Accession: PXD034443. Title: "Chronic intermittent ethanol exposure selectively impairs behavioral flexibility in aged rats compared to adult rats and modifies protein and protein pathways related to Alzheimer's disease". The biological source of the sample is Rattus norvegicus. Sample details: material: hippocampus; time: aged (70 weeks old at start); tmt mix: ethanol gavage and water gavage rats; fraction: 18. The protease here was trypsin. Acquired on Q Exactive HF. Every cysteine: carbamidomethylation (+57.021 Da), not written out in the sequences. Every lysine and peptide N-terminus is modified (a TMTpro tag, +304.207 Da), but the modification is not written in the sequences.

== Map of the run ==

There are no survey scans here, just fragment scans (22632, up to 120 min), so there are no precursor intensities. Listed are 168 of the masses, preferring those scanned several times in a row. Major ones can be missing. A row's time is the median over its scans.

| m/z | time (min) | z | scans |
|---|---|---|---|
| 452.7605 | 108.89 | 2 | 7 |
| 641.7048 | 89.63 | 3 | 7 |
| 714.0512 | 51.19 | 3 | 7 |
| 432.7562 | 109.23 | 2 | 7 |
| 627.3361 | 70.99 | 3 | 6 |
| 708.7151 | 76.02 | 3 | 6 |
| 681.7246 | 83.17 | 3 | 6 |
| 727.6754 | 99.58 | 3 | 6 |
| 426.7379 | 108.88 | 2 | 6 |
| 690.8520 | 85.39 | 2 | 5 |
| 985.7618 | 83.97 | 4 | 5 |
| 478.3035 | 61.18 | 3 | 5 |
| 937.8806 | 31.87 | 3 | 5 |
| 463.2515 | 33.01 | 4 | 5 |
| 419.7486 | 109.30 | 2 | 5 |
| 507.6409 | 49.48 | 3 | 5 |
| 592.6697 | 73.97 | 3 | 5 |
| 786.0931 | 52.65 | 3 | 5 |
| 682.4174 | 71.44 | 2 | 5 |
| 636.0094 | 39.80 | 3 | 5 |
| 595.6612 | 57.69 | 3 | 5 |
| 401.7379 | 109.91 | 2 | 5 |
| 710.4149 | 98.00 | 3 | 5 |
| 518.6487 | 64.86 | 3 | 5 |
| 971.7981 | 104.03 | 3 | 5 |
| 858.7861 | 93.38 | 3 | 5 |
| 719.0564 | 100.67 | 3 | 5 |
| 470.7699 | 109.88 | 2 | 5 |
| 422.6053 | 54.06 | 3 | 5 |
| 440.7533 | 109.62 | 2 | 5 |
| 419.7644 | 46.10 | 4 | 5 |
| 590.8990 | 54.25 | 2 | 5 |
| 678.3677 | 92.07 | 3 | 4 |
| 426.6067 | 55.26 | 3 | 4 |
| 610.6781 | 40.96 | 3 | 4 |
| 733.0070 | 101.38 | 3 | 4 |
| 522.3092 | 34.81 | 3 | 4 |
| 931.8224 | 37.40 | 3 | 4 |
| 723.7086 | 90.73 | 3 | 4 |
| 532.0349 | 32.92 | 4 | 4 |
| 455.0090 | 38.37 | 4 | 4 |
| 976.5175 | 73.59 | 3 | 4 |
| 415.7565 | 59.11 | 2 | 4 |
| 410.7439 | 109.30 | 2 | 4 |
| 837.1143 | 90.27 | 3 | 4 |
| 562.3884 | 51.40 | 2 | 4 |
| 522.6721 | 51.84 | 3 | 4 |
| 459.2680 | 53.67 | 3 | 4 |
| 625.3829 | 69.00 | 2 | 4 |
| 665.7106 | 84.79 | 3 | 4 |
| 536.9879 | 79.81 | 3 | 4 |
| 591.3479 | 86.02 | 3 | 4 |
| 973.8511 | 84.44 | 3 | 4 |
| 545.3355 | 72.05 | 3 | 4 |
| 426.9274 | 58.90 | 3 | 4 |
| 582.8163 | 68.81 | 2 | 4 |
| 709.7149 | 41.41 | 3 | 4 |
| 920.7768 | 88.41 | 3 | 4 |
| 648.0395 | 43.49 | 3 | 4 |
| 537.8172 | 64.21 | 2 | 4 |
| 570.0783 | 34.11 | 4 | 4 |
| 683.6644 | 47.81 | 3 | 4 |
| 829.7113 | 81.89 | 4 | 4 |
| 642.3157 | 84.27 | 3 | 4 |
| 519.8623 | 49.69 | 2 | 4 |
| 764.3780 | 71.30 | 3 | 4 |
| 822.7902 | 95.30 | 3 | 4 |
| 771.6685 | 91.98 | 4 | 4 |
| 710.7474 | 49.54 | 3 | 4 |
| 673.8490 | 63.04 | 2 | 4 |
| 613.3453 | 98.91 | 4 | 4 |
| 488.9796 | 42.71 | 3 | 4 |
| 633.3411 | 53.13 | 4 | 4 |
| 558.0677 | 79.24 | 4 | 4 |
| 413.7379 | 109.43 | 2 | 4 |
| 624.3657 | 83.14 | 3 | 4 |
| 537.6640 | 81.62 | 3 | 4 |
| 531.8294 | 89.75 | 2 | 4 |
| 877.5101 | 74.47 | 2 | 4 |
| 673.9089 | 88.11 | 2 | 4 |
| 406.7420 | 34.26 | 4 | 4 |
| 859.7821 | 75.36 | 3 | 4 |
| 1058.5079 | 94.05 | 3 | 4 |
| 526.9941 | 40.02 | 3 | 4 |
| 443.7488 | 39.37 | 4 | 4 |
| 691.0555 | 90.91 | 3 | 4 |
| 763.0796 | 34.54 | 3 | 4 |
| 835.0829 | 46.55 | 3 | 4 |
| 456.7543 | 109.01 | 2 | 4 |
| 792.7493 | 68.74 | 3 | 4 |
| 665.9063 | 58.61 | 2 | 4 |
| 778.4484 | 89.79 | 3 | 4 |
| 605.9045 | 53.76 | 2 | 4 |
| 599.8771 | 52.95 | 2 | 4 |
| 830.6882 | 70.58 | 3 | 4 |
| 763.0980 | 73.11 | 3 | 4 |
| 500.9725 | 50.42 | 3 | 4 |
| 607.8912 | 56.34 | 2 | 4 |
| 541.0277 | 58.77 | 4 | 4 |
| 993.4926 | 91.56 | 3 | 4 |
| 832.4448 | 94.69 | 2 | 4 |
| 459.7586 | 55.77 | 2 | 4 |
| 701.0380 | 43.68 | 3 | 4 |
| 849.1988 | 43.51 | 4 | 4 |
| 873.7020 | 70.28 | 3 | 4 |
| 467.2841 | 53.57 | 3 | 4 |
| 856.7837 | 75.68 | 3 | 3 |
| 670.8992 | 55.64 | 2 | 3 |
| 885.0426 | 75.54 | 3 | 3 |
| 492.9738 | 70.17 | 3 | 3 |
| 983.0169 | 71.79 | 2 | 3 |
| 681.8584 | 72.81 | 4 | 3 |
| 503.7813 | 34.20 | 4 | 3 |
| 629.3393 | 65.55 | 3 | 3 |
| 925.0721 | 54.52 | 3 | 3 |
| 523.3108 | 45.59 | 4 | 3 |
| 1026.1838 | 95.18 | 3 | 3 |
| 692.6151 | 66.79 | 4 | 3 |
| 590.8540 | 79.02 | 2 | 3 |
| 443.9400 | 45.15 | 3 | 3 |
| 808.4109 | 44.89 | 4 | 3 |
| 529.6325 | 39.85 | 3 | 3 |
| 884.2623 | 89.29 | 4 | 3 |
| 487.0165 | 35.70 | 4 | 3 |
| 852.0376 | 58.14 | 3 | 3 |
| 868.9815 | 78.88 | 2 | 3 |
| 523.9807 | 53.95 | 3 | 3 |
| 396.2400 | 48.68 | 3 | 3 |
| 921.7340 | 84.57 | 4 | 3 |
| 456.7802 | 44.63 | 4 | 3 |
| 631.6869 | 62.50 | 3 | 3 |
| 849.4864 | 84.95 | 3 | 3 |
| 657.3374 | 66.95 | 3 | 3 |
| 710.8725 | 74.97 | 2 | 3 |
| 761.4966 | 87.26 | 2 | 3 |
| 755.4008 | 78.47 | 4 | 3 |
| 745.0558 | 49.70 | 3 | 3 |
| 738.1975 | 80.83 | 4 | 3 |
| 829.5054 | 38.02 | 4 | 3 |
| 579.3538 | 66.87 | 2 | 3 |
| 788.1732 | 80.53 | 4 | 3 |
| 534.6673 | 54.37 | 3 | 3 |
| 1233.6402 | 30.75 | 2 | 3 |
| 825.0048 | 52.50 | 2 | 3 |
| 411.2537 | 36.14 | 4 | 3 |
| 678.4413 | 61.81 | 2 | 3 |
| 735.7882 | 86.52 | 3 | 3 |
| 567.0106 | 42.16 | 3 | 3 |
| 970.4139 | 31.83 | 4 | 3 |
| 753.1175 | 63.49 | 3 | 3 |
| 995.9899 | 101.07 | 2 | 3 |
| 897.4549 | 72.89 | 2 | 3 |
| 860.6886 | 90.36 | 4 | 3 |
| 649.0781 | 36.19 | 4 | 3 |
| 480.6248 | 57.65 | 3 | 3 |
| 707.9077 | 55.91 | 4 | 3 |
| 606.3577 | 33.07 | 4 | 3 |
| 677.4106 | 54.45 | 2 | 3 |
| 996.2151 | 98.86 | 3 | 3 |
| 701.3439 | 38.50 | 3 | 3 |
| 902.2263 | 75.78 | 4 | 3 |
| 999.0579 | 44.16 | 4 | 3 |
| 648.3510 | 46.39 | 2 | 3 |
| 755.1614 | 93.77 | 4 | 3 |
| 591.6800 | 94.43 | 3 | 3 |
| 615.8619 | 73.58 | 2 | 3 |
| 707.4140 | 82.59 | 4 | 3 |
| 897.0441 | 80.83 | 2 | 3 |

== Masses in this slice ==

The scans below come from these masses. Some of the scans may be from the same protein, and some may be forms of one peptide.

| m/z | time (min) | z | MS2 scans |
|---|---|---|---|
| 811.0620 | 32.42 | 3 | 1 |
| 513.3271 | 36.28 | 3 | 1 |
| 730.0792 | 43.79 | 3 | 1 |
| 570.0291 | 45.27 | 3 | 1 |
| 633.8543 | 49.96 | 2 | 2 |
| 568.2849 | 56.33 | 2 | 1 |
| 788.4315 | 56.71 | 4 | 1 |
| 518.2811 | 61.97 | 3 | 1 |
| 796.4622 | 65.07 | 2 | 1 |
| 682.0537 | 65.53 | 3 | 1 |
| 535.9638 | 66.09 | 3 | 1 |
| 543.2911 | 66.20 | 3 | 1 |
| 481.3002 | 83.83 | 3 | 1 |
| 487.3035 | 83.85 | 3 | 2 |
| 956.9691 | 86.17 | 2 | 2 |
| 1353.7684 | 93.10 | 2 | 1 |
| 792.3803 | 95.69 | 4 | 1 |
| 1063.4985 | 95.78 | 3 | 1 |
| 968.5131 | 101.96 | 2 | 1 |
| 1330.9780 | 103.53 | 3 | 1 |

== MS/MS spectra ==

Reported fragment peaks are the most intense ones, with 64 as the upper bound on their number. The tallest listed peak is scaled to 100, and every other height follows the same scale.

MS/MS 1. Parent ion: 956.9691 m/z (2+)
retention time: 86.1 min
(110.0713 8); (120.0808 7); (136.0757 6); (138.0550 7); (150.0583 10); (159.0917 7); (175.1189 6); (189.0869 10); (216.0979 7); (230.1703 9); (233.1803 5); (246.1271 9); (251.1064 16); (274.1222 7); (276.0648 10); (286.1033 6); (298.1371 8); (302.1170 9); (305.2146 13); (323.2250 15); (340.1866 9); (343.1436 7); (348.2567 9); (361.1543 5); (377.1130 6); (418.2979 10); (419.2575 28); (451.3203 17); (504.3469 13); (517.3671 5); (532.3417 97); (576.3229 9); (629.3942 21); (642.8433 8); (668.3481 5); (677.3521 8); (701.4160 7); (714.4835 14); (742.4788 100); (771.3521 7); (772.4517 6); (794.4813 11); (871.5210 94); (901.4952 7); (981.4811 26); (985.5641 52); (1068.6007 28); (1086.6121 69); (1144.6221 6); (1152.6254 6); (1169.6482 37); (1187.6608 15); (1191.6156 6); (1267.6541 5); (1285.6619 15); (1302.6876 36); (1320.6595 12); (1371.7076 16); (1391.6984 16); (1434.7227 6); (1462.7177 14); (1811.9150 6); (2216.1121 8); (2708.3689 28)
What each peak is: 150.0583 is y(1); 251.1064 is y(2); 419.2575 is b(1); 532.3417 is b(2); 629.3942 is b(3); 742.4788 is b(4); 871.5210 is b(5); 985.5641 is b(6); 1086.6121 is b(7); 1187.6608 is b(8); 1302.6876 is b(9); 1462.7177 is b(10); 1068.6007 is b(7)-H2O; 1169.6482 is b(8)-H2O; 1285.6619 is b(9)-NH3; 504.3469 is a(2); 714.4835 is a(4); 1434.7227 is a(10); 189.0869 is int(ST); 216.0979 is int(NT); 246.1271 is int(CL-CO); 274.1222 is int(CL); 276.0648 is int(DC); 340.1866 is int(PIE); 343.1436 is int(CLS-H2O); 361.1543 is int(CLS); 377.1130 is int(TDC); 305.2146 is intact tag
Potential peptides:
1. NLPIENTTDCLSTM: 99%
Protein: Similar to 0910001A06Rik protein (Predicted), isoform CRA_b (Cyrib, A6HRP7)

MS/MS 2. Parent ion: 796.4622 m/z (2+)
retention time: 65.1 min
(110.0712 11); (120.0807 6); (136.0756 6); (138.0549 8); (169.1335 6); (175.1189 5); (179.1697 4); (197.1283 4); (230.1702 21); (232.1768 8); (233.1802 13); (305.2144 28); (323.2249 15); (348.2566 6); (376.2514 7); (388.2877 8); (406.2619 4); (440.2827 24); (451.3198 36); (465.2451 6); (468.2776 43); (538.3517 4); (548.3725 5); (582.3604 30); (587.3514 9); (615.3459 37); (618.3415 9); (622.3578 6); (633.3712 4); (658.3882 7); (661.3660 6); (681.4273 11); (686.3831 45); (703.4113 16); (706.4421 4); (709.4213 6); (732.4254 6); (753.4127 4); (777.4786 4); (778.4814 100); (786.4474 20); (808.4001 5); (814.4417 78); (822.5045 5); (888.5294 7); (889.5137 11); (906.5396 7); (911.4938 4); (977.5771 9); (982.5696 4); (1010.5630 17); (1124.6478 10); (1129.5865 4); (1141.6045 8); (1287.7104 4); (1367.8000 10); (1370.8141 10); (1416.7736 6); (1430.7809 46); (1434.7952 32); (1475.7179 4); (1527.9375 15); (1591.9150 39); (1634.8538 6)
What each peak is: 451.3198 is y(1); 582.3604 is y(2); 681.4273 is y(3); 778.4814 is y(4); 906.5396 is y(5); 977.5771 is y(6); 1124.6478 is y(7); 468.2776 is b(1); 615.3459 is b(2); 686.3831 is b(3); 814.4417 is b(4); 911.4938 is b(5); 1010.5630 is b(6); 1141.6045 is b(7); 889.5137 is y(5)-NH3; 440.2827 is a(1); 587.3514 is a(2); 658.3882 is a(3); 786.4474 is a(4); 982.5696 is a(6); 1591.9150 is precursor; 169.1335 is int(PV-CO); 197.1283 is int(PV); 120.0807 is imm(F); 136.0756 is imm(Y); 305.2144 is intact tag
Potential peptides:
1. YFAQPVMK: 99%
Protein: Regulatory associated protein of MTOR, complex 1 (Rptor, D3ZDU2)

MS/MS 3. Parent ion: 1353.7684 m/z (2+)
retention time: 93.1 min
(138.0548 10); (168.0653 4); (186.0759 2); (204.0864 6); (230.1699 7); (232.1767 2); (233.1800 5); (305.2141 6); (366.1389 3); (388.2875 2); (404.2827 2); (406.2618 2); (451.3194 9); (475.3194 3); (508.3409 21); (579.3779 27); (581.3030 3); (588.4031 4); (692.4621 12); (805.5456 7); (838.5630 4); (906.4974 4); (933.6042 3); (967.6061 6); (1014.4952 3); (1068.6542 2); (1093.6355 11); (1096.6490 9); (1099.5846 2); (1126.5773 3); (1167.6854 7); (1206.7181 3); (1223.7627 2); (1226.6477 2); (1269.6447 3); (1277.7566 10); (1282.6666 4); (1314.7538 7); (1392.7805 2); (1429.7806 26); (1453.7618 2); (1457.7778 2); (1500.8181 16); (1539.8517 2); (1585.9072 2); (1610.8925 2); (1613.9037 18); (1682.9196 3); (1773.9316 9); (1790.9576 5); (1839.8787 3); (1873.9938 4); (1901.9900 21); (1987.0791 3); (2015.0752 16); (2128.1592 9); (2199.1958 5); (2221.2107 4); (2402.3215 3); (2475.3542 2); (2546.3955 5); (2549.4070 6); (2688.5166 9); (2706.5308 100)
What each peak is: 451.3194 is y(1); 508.3409 is y(2); 579.3779 is y(3); 692.4621 is y(4); 805.5456 is y(5); 933.6042 is y(6); 1093.6355 is y(7); 1206.7181 is y(8); 1277.7566 is y(9); 1392.7805 is y(10); 1539.8517 is y(11); 1610.8925 is y(12); 406.2618 is b(1); 838.5630 is b(2); 967.6061 is b(3); 1096.6490 is b(4); 1167.6854 is b(5); 1314.7538 is b(6); 1429.7806 is b(7); 1500.8181 is b(8); 1613.9037 is b(9); 1773.9316 is b(10); 1901.9900 is b(11); 2015.0752 is b(12); 2128.1592 is b(13); 2199.1958 is b(14); 1068.6542 is a(4); 1585.9072 is a(9); 1873.9938 is a(11); 1987.0791 is a(12); 2706.5308 is precursor; 305.2141 is intact tag
Potential peptides:
1. TKEEAFDAICQLIAGK: 99%
Protein: Tubulin polymerization-promoting protein family member 3 (Tppp3, Q5PPN5)

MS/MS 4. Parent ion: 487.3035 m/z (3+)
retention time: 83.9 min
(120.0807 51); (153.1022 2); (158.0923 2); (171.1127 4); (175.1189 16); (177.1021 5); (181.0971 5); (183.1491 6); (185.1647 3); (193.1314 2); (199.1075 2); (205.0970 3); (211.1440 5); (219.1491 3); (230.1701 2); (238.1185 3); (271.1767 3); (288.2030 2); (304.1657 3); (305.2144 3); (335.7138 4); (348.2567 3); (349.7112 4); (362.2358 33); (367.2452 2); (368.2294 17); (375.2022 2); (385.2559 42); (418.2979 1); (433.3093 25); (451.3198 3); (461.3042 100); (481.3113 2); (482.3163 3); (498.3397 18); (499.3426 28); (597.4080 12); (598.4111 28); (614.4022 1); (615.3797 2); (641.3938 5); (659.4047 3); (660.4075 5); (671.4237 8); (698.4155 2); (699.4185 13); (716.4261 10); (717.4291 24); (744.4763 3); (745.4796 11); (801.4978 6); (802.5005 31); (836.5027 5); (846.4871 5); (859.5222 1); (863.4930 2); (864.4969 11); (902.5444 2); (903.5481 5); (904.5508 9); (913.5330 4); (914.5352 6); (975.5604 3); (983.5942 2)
What each peak is: 175.1189 is y(1); 288.2030 is y(2); 385.2559 is y(3); 193.1314 is y(3)²⁺; 498.3397 is y(4); 597.4080 is y(5); 744.4763 is y(6); 801.4978 is y(7); 902.5444 is y(8); 362.2358 is b(1); 461.3042 is b(2); 659.4047 is b(4); 716.4261 is b(5); 863.4930 is b(6); 158.0923 is y(1)-NH3; 271.1767 is y(2)-NH3; 367.2452 is y(3)-H2O; 368.2294 is y(3)-NH3; 481.3113 is y(4)-NH3; 641.3938 is b(4)-H2O; 698.4155 is b(5)-H2O; 433.3093 is a(2); 171.1127 is int(PT-CO); 177.1021 is int(GF-CO); 181.0971 is int(PT-H2O); 183.1491 is int(LP-CO); 199.1075 is int(PT); 205.0970 is int(GF); 211.1440 is int(LP); 304.1657 is int(GFV); 120.0807 is imm(F); 305.2144 is intact tag
Potential peptides:
1. GVPTGFVLPIR: 99%
Protein: C-1-tetrahydrofolate synthase, cytoplasmic (Mthfd1, P27653)

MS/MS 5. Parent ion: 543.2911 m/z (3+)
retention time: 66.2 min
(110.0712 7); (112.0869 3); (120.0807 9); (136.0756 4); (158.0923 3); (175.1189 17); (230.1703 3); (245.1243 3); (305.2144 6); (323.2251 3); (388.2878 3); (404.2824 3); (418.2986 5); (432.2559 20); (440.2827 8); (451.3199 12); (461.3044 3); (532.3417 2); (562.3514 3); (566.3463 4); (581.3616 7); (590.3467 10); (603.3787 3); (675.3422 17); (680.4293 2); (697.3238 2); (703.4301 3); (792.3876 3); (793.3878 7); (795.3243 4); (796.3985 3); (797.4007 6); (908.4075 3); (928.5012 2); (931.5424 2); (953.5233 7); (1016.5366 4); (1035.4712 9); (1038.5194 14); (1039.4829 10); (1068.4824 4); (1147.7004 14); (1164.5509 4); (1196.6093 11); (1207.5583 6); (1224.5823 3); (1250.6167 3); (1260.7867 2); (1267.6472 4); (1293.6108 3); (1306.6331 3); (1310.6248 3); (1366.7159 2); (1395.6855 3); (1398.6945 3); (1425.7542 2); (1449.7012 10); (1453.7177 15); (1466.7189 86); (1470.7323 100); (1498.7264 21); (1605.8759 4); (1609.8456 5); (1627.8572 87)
What each peak is: 175.1189 is y(1); 432.2559 is y(4); 675.3422 is y(6); 1038.5194 is y(9); 1224.5823 is y(11); 404.2824 is b(1); 461.3044 is b(2); 590.3467 is b(3); 703.4301 is b(4); 953.5233 is b(6); 1196.6093 is b(8); 1267.6472 is b(9); 1366.7159 is b(10); 158.0923 is y(1)-NH3; 245.1243 is y(2)-NH3; 795.3243 is y(7)-NH3; 908.4075 is y(8)-NH3; 1207.5583 is y(11)-NH3; 1250.6167 is b(9)-NH3; 562.3514 is a(3); 1627.8572 is precursor; 112.0869 is imm(R-NH3); 305.2144 is intact tag
Potential peptides:
1. VGELLDQDAVSR + a sodium ion in place of a proton (+21.982 Da) (site open): 90%
Protein: ADP-ribosylhydrolase ARH3 (Adprs, F7FP45)

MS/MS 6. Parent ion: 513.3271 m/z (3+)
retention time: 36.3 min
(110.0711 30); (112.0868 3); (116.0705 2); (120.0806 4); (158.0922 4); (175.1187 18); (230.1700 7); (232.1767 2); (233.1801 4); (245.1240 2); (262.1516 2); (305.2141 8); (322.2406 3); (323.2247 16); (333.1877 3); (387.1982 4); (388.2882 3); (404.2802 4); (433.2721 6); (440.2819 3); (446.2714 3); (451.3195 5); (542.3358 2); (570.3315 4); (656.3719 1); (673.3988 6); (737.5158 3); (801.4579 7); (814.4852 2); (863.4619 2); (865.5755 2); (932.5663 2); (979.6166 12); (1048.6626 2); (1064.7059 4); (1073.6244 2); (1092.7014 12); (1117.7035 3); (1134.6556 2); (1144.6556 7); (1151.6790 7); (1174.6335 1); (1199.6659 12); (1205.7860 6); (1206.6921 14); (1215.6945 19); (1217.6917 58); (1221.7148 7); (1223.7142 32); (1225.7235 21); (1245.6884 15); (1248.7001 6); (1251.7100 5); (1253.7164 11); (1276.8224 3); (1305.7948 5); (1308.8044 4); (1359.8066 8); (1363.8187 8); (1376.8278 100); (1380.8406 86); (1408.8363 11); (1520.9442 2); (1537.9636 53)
What each peak is: 175.1187 is y(1); 262.1516 is y(2); 333.1877 is y(3); 446.2714 is y(4); 673.3988 is y(6); 801.4579 is y(7); 737.5158 is b(1); 865.5755 is b(2); 979.6166 is b(3); 1092.7014 is b(4); 1205.7860 is b(5); 1276.8224 is b(6); 158.0922 is y(1)-NH3; 245.1240 is y(2)-NH3; 656.3719 is y(6)-NH3; 1064.7059 is a(4); 1537.9636 is precursor; 112.0868 is imm(R-NH3); 305.2141 is intact tag
Potential peptides:
1. KQNLLASR: 90%
Protein: Voltage-dependent P/Q-type calcium channel subunit alpha-1A (Cacna1a, P54282)

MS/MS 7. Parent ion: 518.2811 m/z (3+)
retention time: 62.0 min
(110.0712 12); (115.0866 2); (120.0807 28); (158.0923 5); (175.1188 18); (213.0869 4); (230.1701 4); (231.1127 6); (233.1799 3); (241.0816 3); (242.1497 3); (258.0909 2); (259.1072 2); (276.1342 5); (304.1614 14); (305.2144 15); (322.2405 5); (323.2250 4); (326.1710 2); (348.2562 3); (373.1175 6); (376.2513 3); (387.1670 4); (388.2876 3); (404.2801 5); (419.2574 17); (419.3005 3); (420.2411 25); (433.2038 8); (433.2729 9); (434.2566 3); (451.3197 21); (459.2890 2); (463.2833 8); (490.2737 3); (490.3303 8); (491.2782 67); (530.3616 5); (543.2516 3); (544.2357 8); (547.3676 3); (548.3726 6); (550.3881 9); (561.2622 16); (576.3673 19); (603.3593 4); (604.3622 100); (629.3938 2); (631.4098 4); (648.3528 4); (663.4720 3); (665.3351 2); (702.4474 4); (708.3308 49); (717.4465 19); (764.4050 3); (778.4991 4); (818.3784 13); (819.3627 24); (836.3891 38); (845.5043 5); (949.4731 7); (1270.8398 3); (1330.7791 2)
What each peak is: 175.1188 is y(1); 304.1614 is y(2); 433.2038 is y(3); 561.2622 is y(4); 708.3308 is y(5); 836.3891 is y(6); 949.4731 is y(7); 420.2411 is b(1); 491.2782 is b(2); 604.3622 is b(3); 717.4465 is b(4); 845.5043 is b(5); 158.0923 is y(1)-NH3; 543.2516 is y(4)-H2O; 544.2357 is y(4)-NH3; 818.3784 is y(6)-H2O; 819.3627 is y(6)-NH3; 463.2833 is a(2); 576.3673 is a(3); 242.1497 is int(IQ); 276.1342 is int(QF); 120.0807 is imm(F); 305.2144 is intact tag
Potential peptides:
1. DALIQFQEER: 99%
Protein: [F-actin]-monooxygenase MICAL1 (Mical1, D3ZBP4)

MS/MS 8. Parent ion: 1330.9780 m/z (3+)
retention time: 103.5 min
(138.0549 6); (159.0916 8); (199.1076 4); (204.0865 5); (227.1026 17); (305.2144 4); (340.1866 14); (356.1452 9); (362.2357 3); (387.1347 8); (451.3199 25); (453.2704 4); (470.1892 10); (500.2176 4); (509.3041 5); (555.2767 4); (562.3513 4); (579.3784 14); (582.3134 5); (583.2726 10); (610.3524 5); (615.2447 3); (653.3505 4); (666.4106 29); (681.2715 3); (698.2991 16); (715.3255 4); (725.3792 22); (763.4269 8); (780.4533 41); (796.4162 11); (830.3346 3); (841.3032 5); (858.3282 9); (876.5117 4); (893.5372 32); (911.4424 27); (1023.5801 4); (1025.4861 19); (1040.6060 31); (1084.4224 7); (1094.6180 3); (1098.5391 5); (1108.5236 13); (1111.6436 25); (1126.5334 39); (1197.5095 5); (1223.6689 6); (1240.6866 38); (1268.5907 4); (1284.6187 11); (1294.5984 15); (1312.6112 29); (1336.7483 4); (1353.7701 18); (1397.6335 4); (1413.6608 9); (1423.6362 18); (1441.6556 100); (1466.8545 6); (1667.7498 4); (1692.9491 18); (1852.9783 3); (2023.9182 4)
What each peak is: 451.3199 is y(1); 579.3784 is y(2); 666.4106 is y(3); 780.4533 is y(4); 893.5372 is y(5); 1040.6060 is y(6); 1111.6436 is y(7); 1240.6866 is y(8); 1353.7701 is y(9); 1466.8545 is y(10); 1692.9491 is y(12); 1852.9783 is y(13); 362.2357 is b(1); 509.3041 is b(2); 610.3524 is b(3); 725.3792 is b(4); 796.4162 is b(5); 911.4424 is b(6); 1025.4861 is b(7); 1126.5334 is b(8); 1312.6112 is b(9); 1441.6556 is b(10); 1667.7498 is b(12); 2023.9182 is b(15); 562.3513 is y(2)-NH3; 763.4269 is y(4)-NH3; 876.5117 is y(5)-NH3; 1023.5801 is y(6)-NH3; 1094.6180 is y(7)-NH3; 1223.6689 is y(8)-NH3; 1336.7483 is y(9)-NH3; 1108.5236 is b(8)-H2O; 1294.5984 is b(9)-H2O; 1423.6362 is b(10)-H2O; 1098.5391 is a(8); 1284.6187 is a(9); 1413.6608 is a(10); 199.1076 is int(EP-CO); 227.1026 is int(EP); 340.1866 is int(PEL); 356.1452 is int(EPE); 387.1347 is int(CPE); 453.2704 is int(PELI); 470.1892 is int(PEEN); 500.2176 is int(CPEL); 582.3134 is int(PELIE); 583.2726 is int(PEENL); 653.3505 is int(PELIEA); 698.2991 is int(PEENLD); 159.0916 is imm(W); 305.2144 is intact tag
Potential peptides:
1. GFTDADNTWEPEENLDCPELIEAFLNSQK: 99%
Protein: Chromobox 3 (Cbx3, Q5RJK5)

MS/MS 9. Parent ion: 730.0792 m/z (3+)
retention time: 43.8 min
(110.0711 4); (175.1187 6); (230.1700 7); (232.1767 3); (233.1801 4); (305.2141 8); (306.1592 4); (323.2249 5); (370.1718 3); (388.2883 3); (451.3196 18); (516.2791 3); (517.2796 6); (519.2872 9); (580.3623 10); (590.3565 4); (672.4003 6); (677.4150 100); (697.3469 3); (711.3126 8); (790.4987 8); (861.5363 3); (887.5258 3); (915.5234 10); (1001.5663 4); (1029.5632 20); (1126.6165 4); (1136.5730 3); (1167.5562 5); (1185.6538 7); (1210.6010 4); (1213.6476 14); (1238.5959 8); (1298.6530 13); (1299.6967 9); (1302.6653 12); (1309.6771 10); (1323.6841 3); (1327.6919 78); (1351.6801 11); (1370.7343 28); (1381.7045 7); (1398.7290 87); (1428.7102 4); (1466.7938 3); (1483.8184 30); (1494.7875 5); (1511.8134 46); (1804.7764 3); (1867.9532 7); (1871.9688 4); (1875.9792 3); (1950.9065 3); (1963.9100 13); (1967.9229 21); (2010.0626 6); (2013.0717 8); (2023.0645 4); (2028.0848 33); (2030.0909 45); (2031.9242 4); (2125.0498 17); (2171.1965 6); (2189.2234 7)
What each peak is: 451.3196 is y(1); 580.3623 is y(2); 677.4150 is y(3); 790.4987 is y(4); 861.5363 is y(5); 590.3565 is b(2); 915.5234 is b(5); 1029.5632 is b(6); 1126.6165 is b(7); 1213.6476 is b(8); 1327.6919 is b(9); 1398.7290 is b(10); 1511.8134 is b(11); 672.4003 is b(3)-NH3; 1309.6771 is b(9)-H2O; 1381.7045 is b(10)-NH3; 1494.7875 is b(11)-NH3; 887.5258 is a(5); 1001.5663 is a(6); 1185.6538 is a(8); 1299.6967 is a(9); 1370.7343 is a(10); 1483.8184 is a(11); 370.1718 is int(PSNA); 305.2141 is intact tag
Potential peptides:
1. ERVPENPSNALPEK: 99%
Protein: Small ribosomal subunit protein uS15m (Mrps15, Q5XI37)

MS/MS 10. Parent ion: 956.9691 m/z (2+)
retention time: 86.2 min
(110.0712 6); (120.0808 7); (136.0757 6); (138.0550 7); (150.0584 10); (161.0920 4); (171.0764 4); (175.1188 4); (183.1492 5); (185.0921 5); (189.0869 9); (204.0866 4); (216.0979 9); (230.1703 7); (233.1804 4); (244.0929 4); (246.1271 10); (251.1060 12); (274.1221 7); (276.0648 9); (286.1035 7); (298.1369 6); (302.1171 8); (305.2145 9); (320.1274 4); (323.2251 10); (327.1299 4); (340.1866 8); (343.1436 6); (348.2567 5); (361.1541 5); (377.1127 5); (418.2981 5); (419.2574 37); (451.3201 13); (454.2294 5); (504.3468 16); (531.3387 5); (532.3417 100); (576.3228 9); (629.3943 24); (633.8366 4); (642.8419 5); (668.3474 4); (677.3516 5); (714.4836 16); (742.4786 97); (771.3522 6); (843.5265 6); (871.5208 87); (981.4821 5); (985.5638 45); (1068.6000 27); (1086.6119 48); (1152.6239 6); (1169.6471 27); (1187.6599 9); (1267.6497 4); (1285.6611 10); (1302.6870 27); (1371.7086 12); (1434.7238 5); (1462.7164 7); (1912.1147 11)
Same precursor as scan 1 and at about the same time. The peaks in common include scan 1's b(5), b(6), b(7), b(8), b(9), b(10), y(1) and y(2).
What each peak is: 150.0584 is y(1); 251.1060 is y(2); 419.2574 is b(1); 532.3417 is b(2); 629.3943 is b(3); 742.4786 is b(4); 871.5208 is b(5); 985.5638 is b(6); 1086.6119 is b(7); 1187.6599 is b(8); 1302.6870 is b(9); 1462.7164 is b(10); 320.1274 is y(3)-H2O; 1068.6000 is b(7)-H2O; 1169.6471 is b(8)-H2O; 1285.6611 is b(9)-NH3; 504.3468 is a(2); 714.4836 is a(4); 843.5265 is a(5); 1434.7238 is a(10); 161.0920 is int(ST-CO); 171.0764 is int(ST-H2O); 189.0869 is int(ST); 216.0979 is int(NT); 244.0929 is int(EN); 246.1271 is int(CL-CO); 274.1221 is int(CL); 276.0648 is int(DC); 340.1866 is int(PIE); 343.1436 is int(CLS-H2O); 361.1541 is int(CLS); 377.1127 is int(TDC); 454.2294 is int(PIEN); 305.2145 is intact tag
Potential peptides:
1. NLPIENTTDCLSTM: 99%
Protein: Similar to 0910001A06Rik protein (Predicted), isoform CRA_b (Cyrib, A6HRP7)

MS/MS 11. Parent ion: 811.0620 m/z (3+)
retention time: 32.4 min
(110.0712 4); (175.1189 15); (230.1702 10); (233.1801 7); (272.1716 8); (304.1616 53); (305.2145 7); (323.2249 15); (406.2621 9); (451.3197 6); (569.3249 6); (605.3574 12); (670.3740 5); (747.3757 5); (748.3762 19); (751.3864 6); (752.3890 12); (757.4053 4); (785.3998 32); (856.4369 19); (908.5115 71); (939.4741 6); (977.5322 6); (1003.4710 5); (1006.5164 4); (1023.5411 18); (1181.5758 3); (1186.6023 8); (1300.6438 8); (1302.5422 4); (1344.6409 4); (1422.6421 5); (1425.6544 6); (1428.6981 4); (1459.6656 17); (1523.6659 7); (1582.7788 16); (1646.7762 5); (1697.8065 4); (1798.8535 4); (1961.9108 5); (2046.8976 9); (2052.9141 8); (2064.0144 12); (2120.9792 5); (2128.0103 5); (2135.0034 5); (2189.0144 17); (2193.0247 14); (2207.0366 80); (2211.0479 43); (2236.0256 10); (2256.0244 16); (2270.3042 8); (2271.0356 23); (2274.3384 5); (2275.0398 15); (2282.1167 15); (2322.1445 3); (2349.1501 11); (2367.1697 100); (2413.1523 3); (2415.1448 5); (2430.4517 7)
What each peak is: 175.1189 is y(1); 304.1616 is y(2); 908.5115 is y(5); 1023.5411 is y(6); 1186.6023 is y(7); 1300.6438 is y(8); 1428.6981 is y(9); 1646.7762 is y(11); 406.2621 is b(1); 569.3249 is b(2); 670.3740 is b(3); 785.3998 is b(4); 856.4369 is b(5); 1003.4710 is b(6); 1523.6659 is b(10); 2128.0103 is b(13); 1006.5164 is y(6)-NH3; 1582.7788 is y(11)-CH4SO; 1697.8065 is y(12)-CH4SO; 1798.8535 is y(13)-CH4SO; 1961.9108 is y(14)-CH4SO; 939.4741 is b(6)-CH4SO; 1181.5758 is b(8)-CH4SO; 1344.6409 is b(9)-CH4SO; 1459.6656 is b(10)-CH4SO; 2064.0144 is b(13)-CH4SO; 757.4053 is a(4); 605.3574 is int(N(+0.98)GK); 305.2145 is intact tag
Potential peptides:
1. TYTDAM(+15.99)QNYN(+0.98)GKDER: 99%
Protein: Tetraspanin (Tspan7, A0A9K3Y7X8)

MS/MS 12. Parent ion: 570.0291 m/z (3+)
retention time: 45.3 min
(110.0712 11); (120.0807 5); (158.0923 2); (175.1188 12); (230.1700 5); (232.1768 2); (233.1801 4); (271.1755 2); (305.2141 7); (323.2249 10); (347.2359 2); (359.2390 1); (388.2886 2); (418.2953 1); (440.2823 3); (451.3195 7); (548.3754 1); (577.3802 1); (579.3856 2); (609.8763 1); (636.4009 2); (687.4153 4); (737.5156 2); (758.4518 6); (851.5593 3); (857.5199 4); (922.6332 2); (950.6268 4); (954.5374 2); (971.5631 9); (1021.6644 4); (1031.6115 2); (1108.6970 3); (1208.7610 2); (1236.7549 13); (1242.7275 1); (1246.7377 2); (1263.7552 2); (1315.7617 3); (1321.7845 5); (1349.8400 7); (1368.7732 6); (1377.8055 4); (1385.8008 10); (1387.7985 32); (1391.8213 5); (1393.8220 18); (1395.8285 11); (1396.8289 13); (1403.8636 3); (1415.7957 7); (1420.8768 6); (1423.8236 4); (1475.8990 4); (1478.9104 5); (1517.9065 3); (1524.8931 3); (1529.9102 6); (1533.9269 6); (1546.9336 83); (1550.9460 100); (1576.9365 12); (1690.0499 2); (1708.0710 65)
What each peak is: 175.1188 is y(1); 359.2390 is y(3); 687.4153 is y(6); 758.4518 is y(7); 857.5199 is y(8); 971.5631 is y(9); 737.5156 is b(1); 851.5593 is b(2); 950.6268 is b(3); 1021.6644 is b(4); 1108.6970 is b(5); 1236.7549 is b(6); 1349.8400 is b(7); 1420.8768 is b(8); 158.0923 is y(1)-NH3; 271.1755 is y(2)-NH3; 954.5374 is y(9)-NH3; 609.8763 is b(6)-H2O²⁺; 922.6332 is a(3); 1208.7610 is a(6); 1708.0710 is precursor; 305.2141 is intact tag
Potential peptides:
1. KNVASQLAIR: 99%
Protein: Large ribosomal subunit protein mL45 (Mrpl45, A0A8I5ZTB9)

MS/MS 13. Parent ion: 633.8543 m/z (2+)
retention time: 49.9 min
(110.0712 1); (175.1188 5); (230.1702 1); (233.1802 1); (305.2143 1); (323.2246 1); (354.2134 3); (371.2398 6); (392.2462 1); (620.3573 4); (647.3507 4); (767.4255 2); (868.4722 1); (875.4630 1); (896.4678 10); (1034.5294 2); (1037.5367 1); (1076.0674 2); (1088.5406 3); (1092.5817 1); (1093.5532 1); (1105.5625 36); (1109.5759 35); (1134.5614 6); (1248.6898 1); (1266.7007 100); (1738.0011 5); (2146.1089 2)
What each peak is: 175.1188 is y(1); 371.2398 is y(3); 647.3507 is y(5); 875.4630 is y(7); 392.2462 is b(1); 620.3573 is b(3); 767.4255 is b(4); 896.4678 is b(5); 1092.5817 is b(7); 354.2134 is y(3)-NH3; 868.4722 is a(5); 1266.7007 is precursor; 305.2143 is intact tag
Potential peptides:
1. SVEFEPVR: 99%
Protein: Probable proton-coupled zinc antiporter SLC30A3 (Slc30a3, Q6QIX3)

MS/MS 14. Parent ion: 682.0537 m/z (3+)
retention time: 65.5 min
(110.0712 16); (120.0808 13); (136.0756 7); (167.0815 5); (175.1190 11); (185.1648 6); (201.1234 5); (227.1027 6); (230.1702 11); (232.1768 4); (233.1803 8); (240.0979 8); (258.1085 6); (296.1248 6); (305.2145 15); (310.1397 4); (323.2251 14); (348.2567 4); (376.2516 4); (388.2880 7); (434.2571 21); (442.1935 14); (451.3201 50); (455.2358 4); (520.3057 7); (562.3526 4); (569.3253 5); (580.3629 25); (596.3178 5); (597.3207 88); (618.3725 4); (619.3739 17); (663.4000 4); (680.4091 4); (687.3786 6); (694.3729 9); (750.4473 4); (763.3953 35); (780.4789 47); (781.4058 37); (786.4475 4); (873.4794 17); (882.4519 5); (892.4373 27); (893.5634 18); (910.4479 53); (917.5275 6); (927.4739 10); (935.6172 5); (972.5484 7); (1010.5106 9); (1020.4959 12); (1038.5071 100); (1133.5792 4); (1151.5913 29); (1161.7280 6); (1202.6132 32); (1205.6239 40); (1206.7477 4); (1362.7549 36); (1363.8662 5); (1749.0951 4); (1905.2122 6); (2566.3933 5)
What each peak is: 451.3201 is y(1); 580.3629 is y(2); 780.4789 is y(4); 893.5634 is y(5); 434.2571 is b(1); 597.3207 is b(2); 694.3729 is b(3); 781.4058 is b(4); 910.4479 is b(5); 1038.5071 is b(6); 1151.5913 is b(7); 562.3526 is y(2)-H2O; 663.4000 is y(3)-H2O; 763.3953 is b(4)-H2O; 892.4373 is b(5)-H2O; 1020.4959 is b(6)-H2O; 1133.5792 is b(7)-H2O; 569.3253 is a(2); 882.4519 is a(5); 1010.5106 is a(6); 201.1234 is int(VT); 240.0979 is int(EQ-H2O); 258.1085 is int(EQ); 442.1935 is int(PSEQ); 136.0756 is imm(Y); 305.2145 is intact tag
Potential peptides:
1. EYPSEQIIVTEK: 99%
Protein: DET1- and DDB1-associated protein 1 (Dda1, D4AED2)

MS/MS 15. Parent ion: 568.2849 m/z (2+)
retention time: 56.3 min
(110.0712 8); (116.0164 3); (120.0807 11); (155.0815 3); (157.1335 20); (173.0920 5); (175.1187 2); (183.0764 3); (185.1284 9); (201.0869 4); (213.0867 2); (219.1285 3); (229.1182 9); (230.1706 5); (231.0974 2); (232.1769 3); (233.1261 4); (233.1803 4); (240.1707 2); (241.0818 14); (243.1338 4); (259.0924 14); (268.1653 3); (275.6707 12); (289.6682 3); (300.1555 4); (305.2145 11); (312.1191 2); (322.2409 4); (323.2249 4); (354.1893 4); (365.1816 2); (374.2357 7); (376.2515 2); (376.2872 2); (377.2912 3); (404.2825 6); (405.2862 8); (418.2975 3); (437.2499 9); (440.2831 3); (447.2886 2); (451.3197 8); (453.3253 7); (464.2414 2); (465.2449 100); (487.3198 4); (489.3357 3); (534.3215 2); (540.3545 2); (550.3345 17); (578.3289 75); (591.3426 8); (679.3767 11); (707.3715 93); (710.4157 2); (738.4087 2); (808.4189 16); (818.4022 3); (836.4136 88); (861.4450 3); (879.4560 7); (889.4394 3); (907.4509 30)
What each peak is: none
Potential peptides: not identified

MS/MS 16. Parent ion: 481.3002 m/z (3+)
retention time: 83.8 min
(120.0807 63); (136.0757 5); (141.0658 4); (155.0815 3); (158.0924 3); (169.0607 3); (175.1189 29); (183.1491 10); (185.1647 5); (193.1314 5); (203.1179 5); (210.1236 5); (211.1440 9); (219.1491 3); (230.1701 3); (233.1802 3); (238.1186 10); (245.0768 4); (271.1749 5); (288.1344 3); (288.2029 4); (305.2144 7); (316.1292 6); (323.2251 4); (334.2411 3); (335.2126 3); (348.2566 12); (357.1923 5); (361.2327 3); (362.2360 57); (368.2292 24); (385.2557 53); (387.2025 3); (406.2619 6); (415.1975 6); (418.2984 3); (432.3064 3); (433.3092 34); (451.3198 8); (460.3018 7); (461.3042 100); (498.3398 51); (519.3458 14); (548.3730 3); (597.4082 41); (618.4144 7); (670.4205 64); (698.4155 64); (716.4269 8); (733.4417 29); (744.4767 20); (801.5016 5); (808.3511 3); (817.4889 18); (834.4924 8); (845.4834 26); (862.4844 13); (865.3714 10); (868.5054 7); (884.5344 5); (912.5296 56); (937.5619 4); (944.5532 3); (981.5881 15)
Against scan 4, this peptide measures about 18.01 Da lighter. The peaks in common include that scan's y(1), y(2), y(3), y(3)²⁺, y(4), y(5), y(6) and y(7). Moved by the same mass: scan 4's b(5) to 698.4155, b(6) to 845.4834, y(8) to 884.5344.
What each peak is: 175.1189 is y(1); 288.2029 is y(2); 385.2557 is y(3); 193.1314 is y(3)²⁺; 498.3398 is y(4); 597.4082 is y(5); 744.4767 is y(6); 801.5016 is y(7); 884.5344 is y(8); 981.5881 is y(9); 362.2360 is b(1); 461.3042 is b(2); 698.4155 is b(5); 845.4834 is b(6); 944.5532 is b(7); 158.0924 is y(1)-NH3; 271.1749 is y(2)-NH3; 368.2292 is y(3)-NH3; 334.2411 is a(1); 433.3092 is a(2); 670.4205 is a(5); 817.4889 is a(6); 141.0658 is int(T(-18.01)G); 183.1491 is int(LP-CO); 211.1440 is int(LP); 238.1186 is int(PT(-18.01)G); 288.1344 is int(T(-18.01)GF); 387.2025 is int(T(-18.01)GFV); 120.0807 is imm(F); 305.2144 is intact tag
Potential peptides:
1. GVPT(-18.01)GFVLPIR: 90%
Protein: C-1-tetrahydrofolate synthase, cytoplasmic (Mthfd1, P27653)

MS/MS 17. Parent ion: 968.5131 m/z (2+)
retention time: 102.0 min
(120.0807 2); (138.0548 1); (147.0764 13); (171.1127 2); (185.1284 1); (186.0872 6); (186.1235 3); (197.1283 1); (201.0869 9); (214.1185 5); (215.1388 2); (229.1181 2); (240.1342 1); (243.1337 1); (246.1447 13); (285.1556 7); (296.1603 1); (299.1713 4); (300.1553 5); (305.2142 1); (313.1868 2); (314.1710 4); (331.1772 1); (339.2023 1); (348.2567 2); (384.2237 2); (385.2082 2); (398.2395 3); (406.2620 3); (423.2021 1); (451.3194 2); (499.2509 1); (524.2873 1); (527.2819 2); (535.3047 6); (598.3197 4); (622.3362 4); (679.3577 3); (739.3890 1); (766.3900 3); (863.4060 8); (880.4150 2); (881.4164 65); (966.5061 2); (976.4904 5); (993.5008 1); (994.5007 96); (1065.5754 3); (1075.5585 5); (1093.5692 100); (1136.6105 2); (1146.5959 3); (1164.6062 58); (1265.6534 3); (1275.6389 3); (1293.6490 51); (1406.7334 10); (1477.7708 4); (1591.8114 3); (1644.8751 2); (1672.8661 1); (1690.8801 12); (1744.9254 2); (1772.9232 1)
What each peak is: 147.0764 is y(1); 246.1447 is y(2); 406.2620 is b(1); 535.3047 is b(2); 622.3362 is b(3); 679.3577 is b(4); 766.3900 is b(5); 881.4164 is b(6); 994.5007 is b(7); 1093.5692 is b(8); 1164.6062 is b(9); 1293.6490 is b(10); 1406.7334 is b(11); 1477.7708 is b(12); 1591.8114 is b(13); 1690.8801 is b(14); 229.1181 is y(2)-NH3; 863.4060 is b(6)-H2O; 976.4904 is b(7)-H2O; 1075.5585 is b(8)-H2O; 1146.5959 is b(9)-H2O; 1275.6389 is b(10)-H2O; 1672.8661 is b(14)-H2O; 1772.9232 is b(15)-NH3; 966.5061 is a(7); 1065.5754 is a(8); 1136.6105 is a(9); 1265.6534 is a(10); 171.1127 is int(VA); 185.1284 is int(IA); 186.0872 is int(AN); 186.1235 is int(NV-CO); 201.0869 is int(AE); 214.1185 is int(NV); 215.1388 is int(EI-CO); 243.1337 is int(EI); 285.1556 is int(ANV); 296.1603 is int(AEI-H2O); 299.1713 is int(IAN); 300.1553 is int(VAE); 313.1868 is int(NVV); 314.1710 is int(AEI); 384.2237 is int(ANVV); 385.2082 is int(AEIA); 398.2395 is int(IANV); 305.2142 is intact tag
Potential peptides:
1. TESGSDLVAEIANVVQ: 99%
Protein: Peptidylglycine alpha-amidating monooxygenase (Pam, P14925)

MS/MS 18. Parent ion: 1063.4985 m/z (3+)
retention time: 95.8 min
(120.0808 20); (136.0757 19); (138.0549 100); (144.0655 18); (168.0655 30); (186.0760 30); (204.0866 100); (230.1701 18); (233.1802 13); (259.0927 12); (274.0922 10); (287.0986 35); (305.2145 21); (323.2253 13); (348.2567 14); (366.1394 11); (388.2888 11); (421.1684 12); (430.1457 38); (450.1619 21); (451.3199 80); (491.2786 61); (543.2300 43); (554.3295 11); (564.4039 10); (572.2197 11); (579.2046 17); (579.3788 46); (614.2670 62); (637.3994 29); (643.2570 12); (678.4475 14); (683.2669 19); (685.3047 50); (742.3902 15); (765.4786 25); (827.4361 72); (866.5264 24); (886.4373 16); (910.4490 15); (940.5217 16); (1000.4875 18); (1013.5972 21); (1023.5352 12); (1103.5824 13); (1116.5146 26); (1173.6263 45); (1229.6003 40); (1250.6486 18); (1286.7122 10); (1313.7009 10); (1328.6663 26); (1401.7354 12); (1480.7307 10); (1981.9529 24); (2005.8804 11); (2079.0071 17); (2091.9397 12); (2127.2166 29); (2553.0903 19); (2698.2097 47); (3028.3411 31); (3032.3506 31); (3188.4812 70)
What each peak is: 451.3199 is y(1); 637.3994 is y(2); 2698.2097 is y(20); 491.2786 is b(2); 2005.8804 is b(15); 348.2567 is a(1); 3188.4812 is precursor; 120.0808 is imm(F); 305.2145 is intact tag
Potential peptides:
1. ADPFSFEGPEIVDCDGCTIDWK plus a sodium ion in place of a proton (+21.982 Da), site not determined: 25%
Protein: Nucleosome assembly protein 1-like 4 (Nap1l4, Q5U2Z3), if the peptide is right

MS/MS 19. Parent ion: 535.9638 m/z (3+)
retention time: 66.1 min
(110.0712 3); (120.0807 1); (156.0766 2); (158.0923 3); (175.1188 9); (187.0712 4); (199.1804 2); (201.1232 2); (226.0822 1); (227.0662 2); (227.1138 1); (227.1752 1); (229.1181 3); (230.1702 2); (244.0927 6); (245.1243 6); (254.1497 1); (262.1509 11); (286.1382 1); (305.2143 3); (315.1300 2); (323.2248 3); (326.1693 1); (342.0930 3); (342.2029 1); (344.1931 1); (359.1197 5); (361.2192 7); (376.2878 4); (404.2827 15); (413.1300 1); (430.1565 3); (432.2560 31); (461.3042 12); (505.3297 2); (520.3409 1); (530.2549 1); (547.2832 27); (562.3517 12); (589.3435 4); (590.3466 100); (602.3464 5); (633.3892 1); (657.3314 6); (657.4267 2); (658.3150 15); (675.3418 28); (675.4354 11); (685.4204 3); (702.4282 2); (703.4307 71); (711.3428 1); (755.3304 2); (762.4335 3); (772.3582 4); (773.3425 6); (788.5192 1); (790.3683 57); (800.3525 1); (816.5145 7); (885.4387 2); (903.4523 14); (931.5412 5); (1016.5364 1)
Relative to scan 5, this peptide measures about 21.98 Da lighter. Recurring here: scan 5's b(1), b(2), b(3), b(4), y(1), y(4) and y(6). Moved by the same mass: that scan's b(6) to 931.5412, y(9) to 1016.5364.
What each peak is: 175.1188 is y(1); 262.1509 is y(2); 361.2192 is y(3); 432.2560 is y(4); 547.2832 is y(5); 675.3418 is y(6); 790.3683 is y(7); 903.4523 is y(8); 1016.5364 is y(9); 404.2827 is b(1); 461.3042 is b(2); 590.3466 is b(3); 703.4307 is b(4); 816.5145 is b(5); 931.5412 is b(6); 158.0923 is y(1)-NH3; 245.1243 is y(2)-NH3; 344.1931 is y(3)-NH3; 530.2549 is y(5)-NH3; 657.3314 is y(6)-H2O; 658.3150 is y(6)-NH3; 772.3582 is y(7)-H2O; 773.3425 is y(7)-NH3; 885.4387 is y(8)-H2O; 685.4204 is b(4)-H2O; 376.2878 is a(1); 562.3517 is a(3); 675.4354 is a(4); 788.5192 is a(5); 187.0712 is int(GE); 199.1804 is int(LL-CO); 201.1232 is int(LD-CO); 227.1752 is int(LL); 229.1181 is int(LD); 244.0927 is int(DQ); 286.1382 is int(DAV); 315.1300 is int(QDA); 342.2029 is int(LLD); 359.1197 is int(DQD); 430.1565 is int(DQDA); 305.2143 is intact tag
Potential peptides:
1. VGELLDQDAVSR: 99%
Protein: ADP-ribosylhydrolase ARH3 (Adprs, F7FP45)

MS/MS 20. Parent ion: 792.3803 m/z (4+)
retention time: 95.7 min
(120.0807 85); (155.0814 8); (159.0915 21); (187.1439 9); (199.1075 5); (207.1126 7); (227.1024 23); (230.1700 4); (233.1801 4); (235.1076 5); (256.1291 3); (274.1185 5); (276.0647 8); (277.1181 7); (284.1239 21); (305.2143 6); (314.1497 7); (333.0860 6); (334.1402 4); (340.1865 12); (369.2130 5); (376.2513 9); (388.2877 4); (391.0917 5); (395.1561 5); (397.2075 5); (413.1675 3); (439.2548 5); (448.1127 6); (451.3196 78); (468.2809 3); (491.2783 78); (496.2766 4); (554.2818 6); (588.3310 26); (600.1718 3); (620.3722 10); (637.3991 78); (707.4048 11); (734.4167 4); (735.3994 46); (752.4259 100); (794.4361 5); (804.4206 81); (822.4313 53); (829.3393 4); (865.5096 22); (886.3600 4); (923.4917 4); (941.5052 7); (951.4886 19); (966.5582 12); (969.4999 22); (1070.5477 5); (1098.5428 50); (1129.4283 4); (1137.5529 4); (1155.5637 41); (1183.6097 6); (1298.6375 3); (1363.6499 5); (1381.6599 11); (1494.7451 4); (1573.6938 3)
What each peak is: 451.3196 is y(1); 637.3991 is y(2); 752.4259 is y(3); 865.5096 is y(4); 966.5582 is y(5); 1183.6097 is y(7); 1298.6375 is y(8); 1573.6938 is y(10); 376.2513 is b(1); 491.2783 is b(2); 588.3310 is b(3); 735.3994 is b(4); 822.4313 is b(5); 969.4999 is b(6); 1098.5428 is b(7); 1155.5637 is b(8); 1381.6599 is b(10); 1494.7451 is b(11); 620.3722 is y(2)-NH3; 734.4167 is y(3)-H2O; 804.4206 is b(5)-H2O; 951.4886 is b(6)-H2O; 1137.5529 is b(8)-H2O; 1363.6499 is b(10)-H2O; 707.4048 is a(4); 794.4361 is a(5); 941.5052 is a(6); 1070.5477 is a(7); 155.0814 is int(GP); 199.1075 is int(PE-CO); 207.1126 is int(FS-CO); 227.1024 is int(PE); 235.1076 is int(FS); 276.0647 is int(DC); 277.1181 is int(FE); 284.1239 is int(EGP); 333.0860 is int(CDG); 334.1402 is int(FEG); 340.1865 is int(PEI); 391.0917 is int(DCD); 397.2075 is int(GPEI); 413.1675 is int(EGPE); 439.2548 is int(PEIV); 448.1127 is int(DCDG); 554.2818 is int(PEIVD); 120.0807 is imm(F); 159.0915 is imm(W); 305.2143 is intact tag
Potential peptides:
1. ADPFSFEGPEIVDCDGCTIDWK: 99%
Protein: Nucleosome assembly protein 1-like 4 (Nap1l4, Q5U2Z3)

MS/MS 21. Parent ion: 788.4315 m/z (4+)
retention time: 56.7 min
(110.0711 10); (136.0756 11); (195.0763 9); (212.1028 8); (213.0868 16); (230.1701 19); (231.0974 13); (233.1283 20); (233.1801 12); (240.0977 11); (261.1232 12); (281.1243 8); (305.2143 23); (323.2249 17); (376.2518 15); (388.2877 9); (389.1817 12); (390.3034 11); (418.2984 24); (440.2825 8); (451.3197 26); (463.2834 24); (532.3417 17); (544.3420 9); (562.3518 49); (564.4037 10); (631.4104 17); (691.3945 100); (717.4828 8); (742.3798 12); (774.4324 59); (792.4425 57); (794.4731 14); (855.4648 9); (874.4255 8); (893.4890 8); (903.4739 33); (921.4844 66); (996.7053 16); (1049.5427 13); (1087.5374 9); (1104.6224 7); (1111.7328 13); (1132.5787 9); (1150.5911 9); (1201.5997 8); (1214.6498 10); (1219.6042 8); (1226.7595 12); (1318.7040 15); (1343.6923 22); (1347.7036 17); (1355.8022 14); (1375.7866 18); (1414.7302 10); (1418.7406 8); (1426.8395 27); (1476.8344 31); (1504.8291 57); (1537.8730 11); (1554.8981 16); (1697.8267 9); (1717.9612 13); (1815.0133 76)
What each peak is: 451.3197 is y(1); 564.4037 is y(2); 996.7053 is y(3); 1111.7328 is y(4); 1226.7595 is y(5); 1355.8022 is y(6); 1426.8395 is y(7); 1554.8981 is y(8); 1717.9612 is y(9); 1815.0133 is y(10); 376.2518 is b(1); 463.2834 is b(2); 562.3518 is b(3); 691.3945 is b(4); 792.4425 is b(5); 921.4844 is b(6); 1049.5427 is b(7); 1150.5911 is b(8); 1537.8730 is y(8)-NH3; 544.3420 is b(3)-H2O; 774.4324 is b(5)-H2O; 903.4739 is b(6)-H2O; 1132.5787 is b(8)-H2O; 1219.6042 is b(9)-H2O; 893.4890 is a(6); 213.0868 is int(ET-H2O); 231.0974 is int(ET); 233.1283 is int(PY-CO); 261.1232 is int(PY); 389.1817 is int(PYQ); 136.0756 is imm(Y); 305.2143 is intact tag
Potential peptides:
1. ASVETEQTSVPYQAEDDKLK: 99%
Protein: Serine/threonine-protein kinase WNK3 (Wnk3, A0A1W2Q671)

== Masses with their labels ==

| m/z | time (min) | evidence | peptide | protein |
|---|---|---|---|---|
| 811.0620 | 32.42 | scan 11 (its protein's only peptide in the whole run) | TYTDAM(+15.99)QNYN(+0.98)GKDER | Tspan7 (rests on one peptide) |
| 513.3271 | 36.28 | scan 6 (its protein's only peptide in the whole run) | KQNLLASR | Cacna1a (rests on one peptide) |
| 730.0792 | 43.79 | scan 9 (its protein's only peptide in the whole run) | ERVPENPSNALPEK | Mrps15 (rests on one peptide) |
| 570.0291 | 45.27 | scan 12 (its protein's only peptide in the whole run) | KNVASQLAIR | Mrpl45 (rests on one peptide) |
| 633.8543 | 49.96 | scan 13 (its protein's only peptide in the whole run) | SVEFEPVR | Slc30a3 (rests on one peptide) |
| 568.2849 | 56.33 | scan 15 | not assigned | - |
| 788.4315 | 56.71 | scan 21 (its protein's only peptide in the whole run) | ASVETEQTSVPYQAEDDKLK | Wnk3 (rests on one peptide) |
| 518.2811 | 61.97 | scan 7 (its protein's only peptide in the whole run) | DALIQFQEER | Mical1 (rests on one peptide) |
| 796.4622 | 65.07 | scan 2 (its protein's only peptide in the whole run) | YFAQPVMK | Rptor (rests on one peptide) |
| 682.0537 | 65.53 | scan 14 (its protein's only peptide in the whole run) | EYPSEQIIVTEK | Dda1 (rests on one peptide) |
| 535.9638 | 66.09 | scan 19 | VGELLDQDAVSR | Adprs |
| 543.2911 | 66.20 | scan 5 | VGELLDQDAVSR with a sodium ion in place of a proton (+21.982 Da) (unlocalised) | Adprs |
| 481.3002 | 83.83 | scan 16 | GVPT(-18.01)GFVLPIR | Mthfd1 |
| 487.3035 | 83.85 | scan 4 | GVPTGFVLPIR | Mthfd1 |
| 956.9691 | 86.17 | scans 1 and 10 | NLPIENTTDCLSTM | Cyrib |
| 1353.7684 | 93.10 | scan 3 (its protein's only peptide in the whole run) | TKEEAFDAICQLIAGK | Tppp3 (rests on one peptide) |
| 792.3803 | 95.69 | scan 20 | ADPFSFEGPEIVDCDGCTIDWK | Nap1l4 |
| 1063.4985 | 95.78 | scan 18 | ADPFSFEGPEIVDCDGCTIDWK + a sodium ion in place of a proton (+21.982 Da) (site open) (only a guess) | Nap1l4, if the peptide is right |
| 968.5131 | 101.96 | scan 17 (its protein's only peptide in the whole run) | TESGSDLVAEIANVVQ | Pam (rests on one peptide) |
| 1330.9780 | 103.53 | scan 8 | GFTDADNTWEPEENLDCPELIEAFLNSQK | Cbx3 |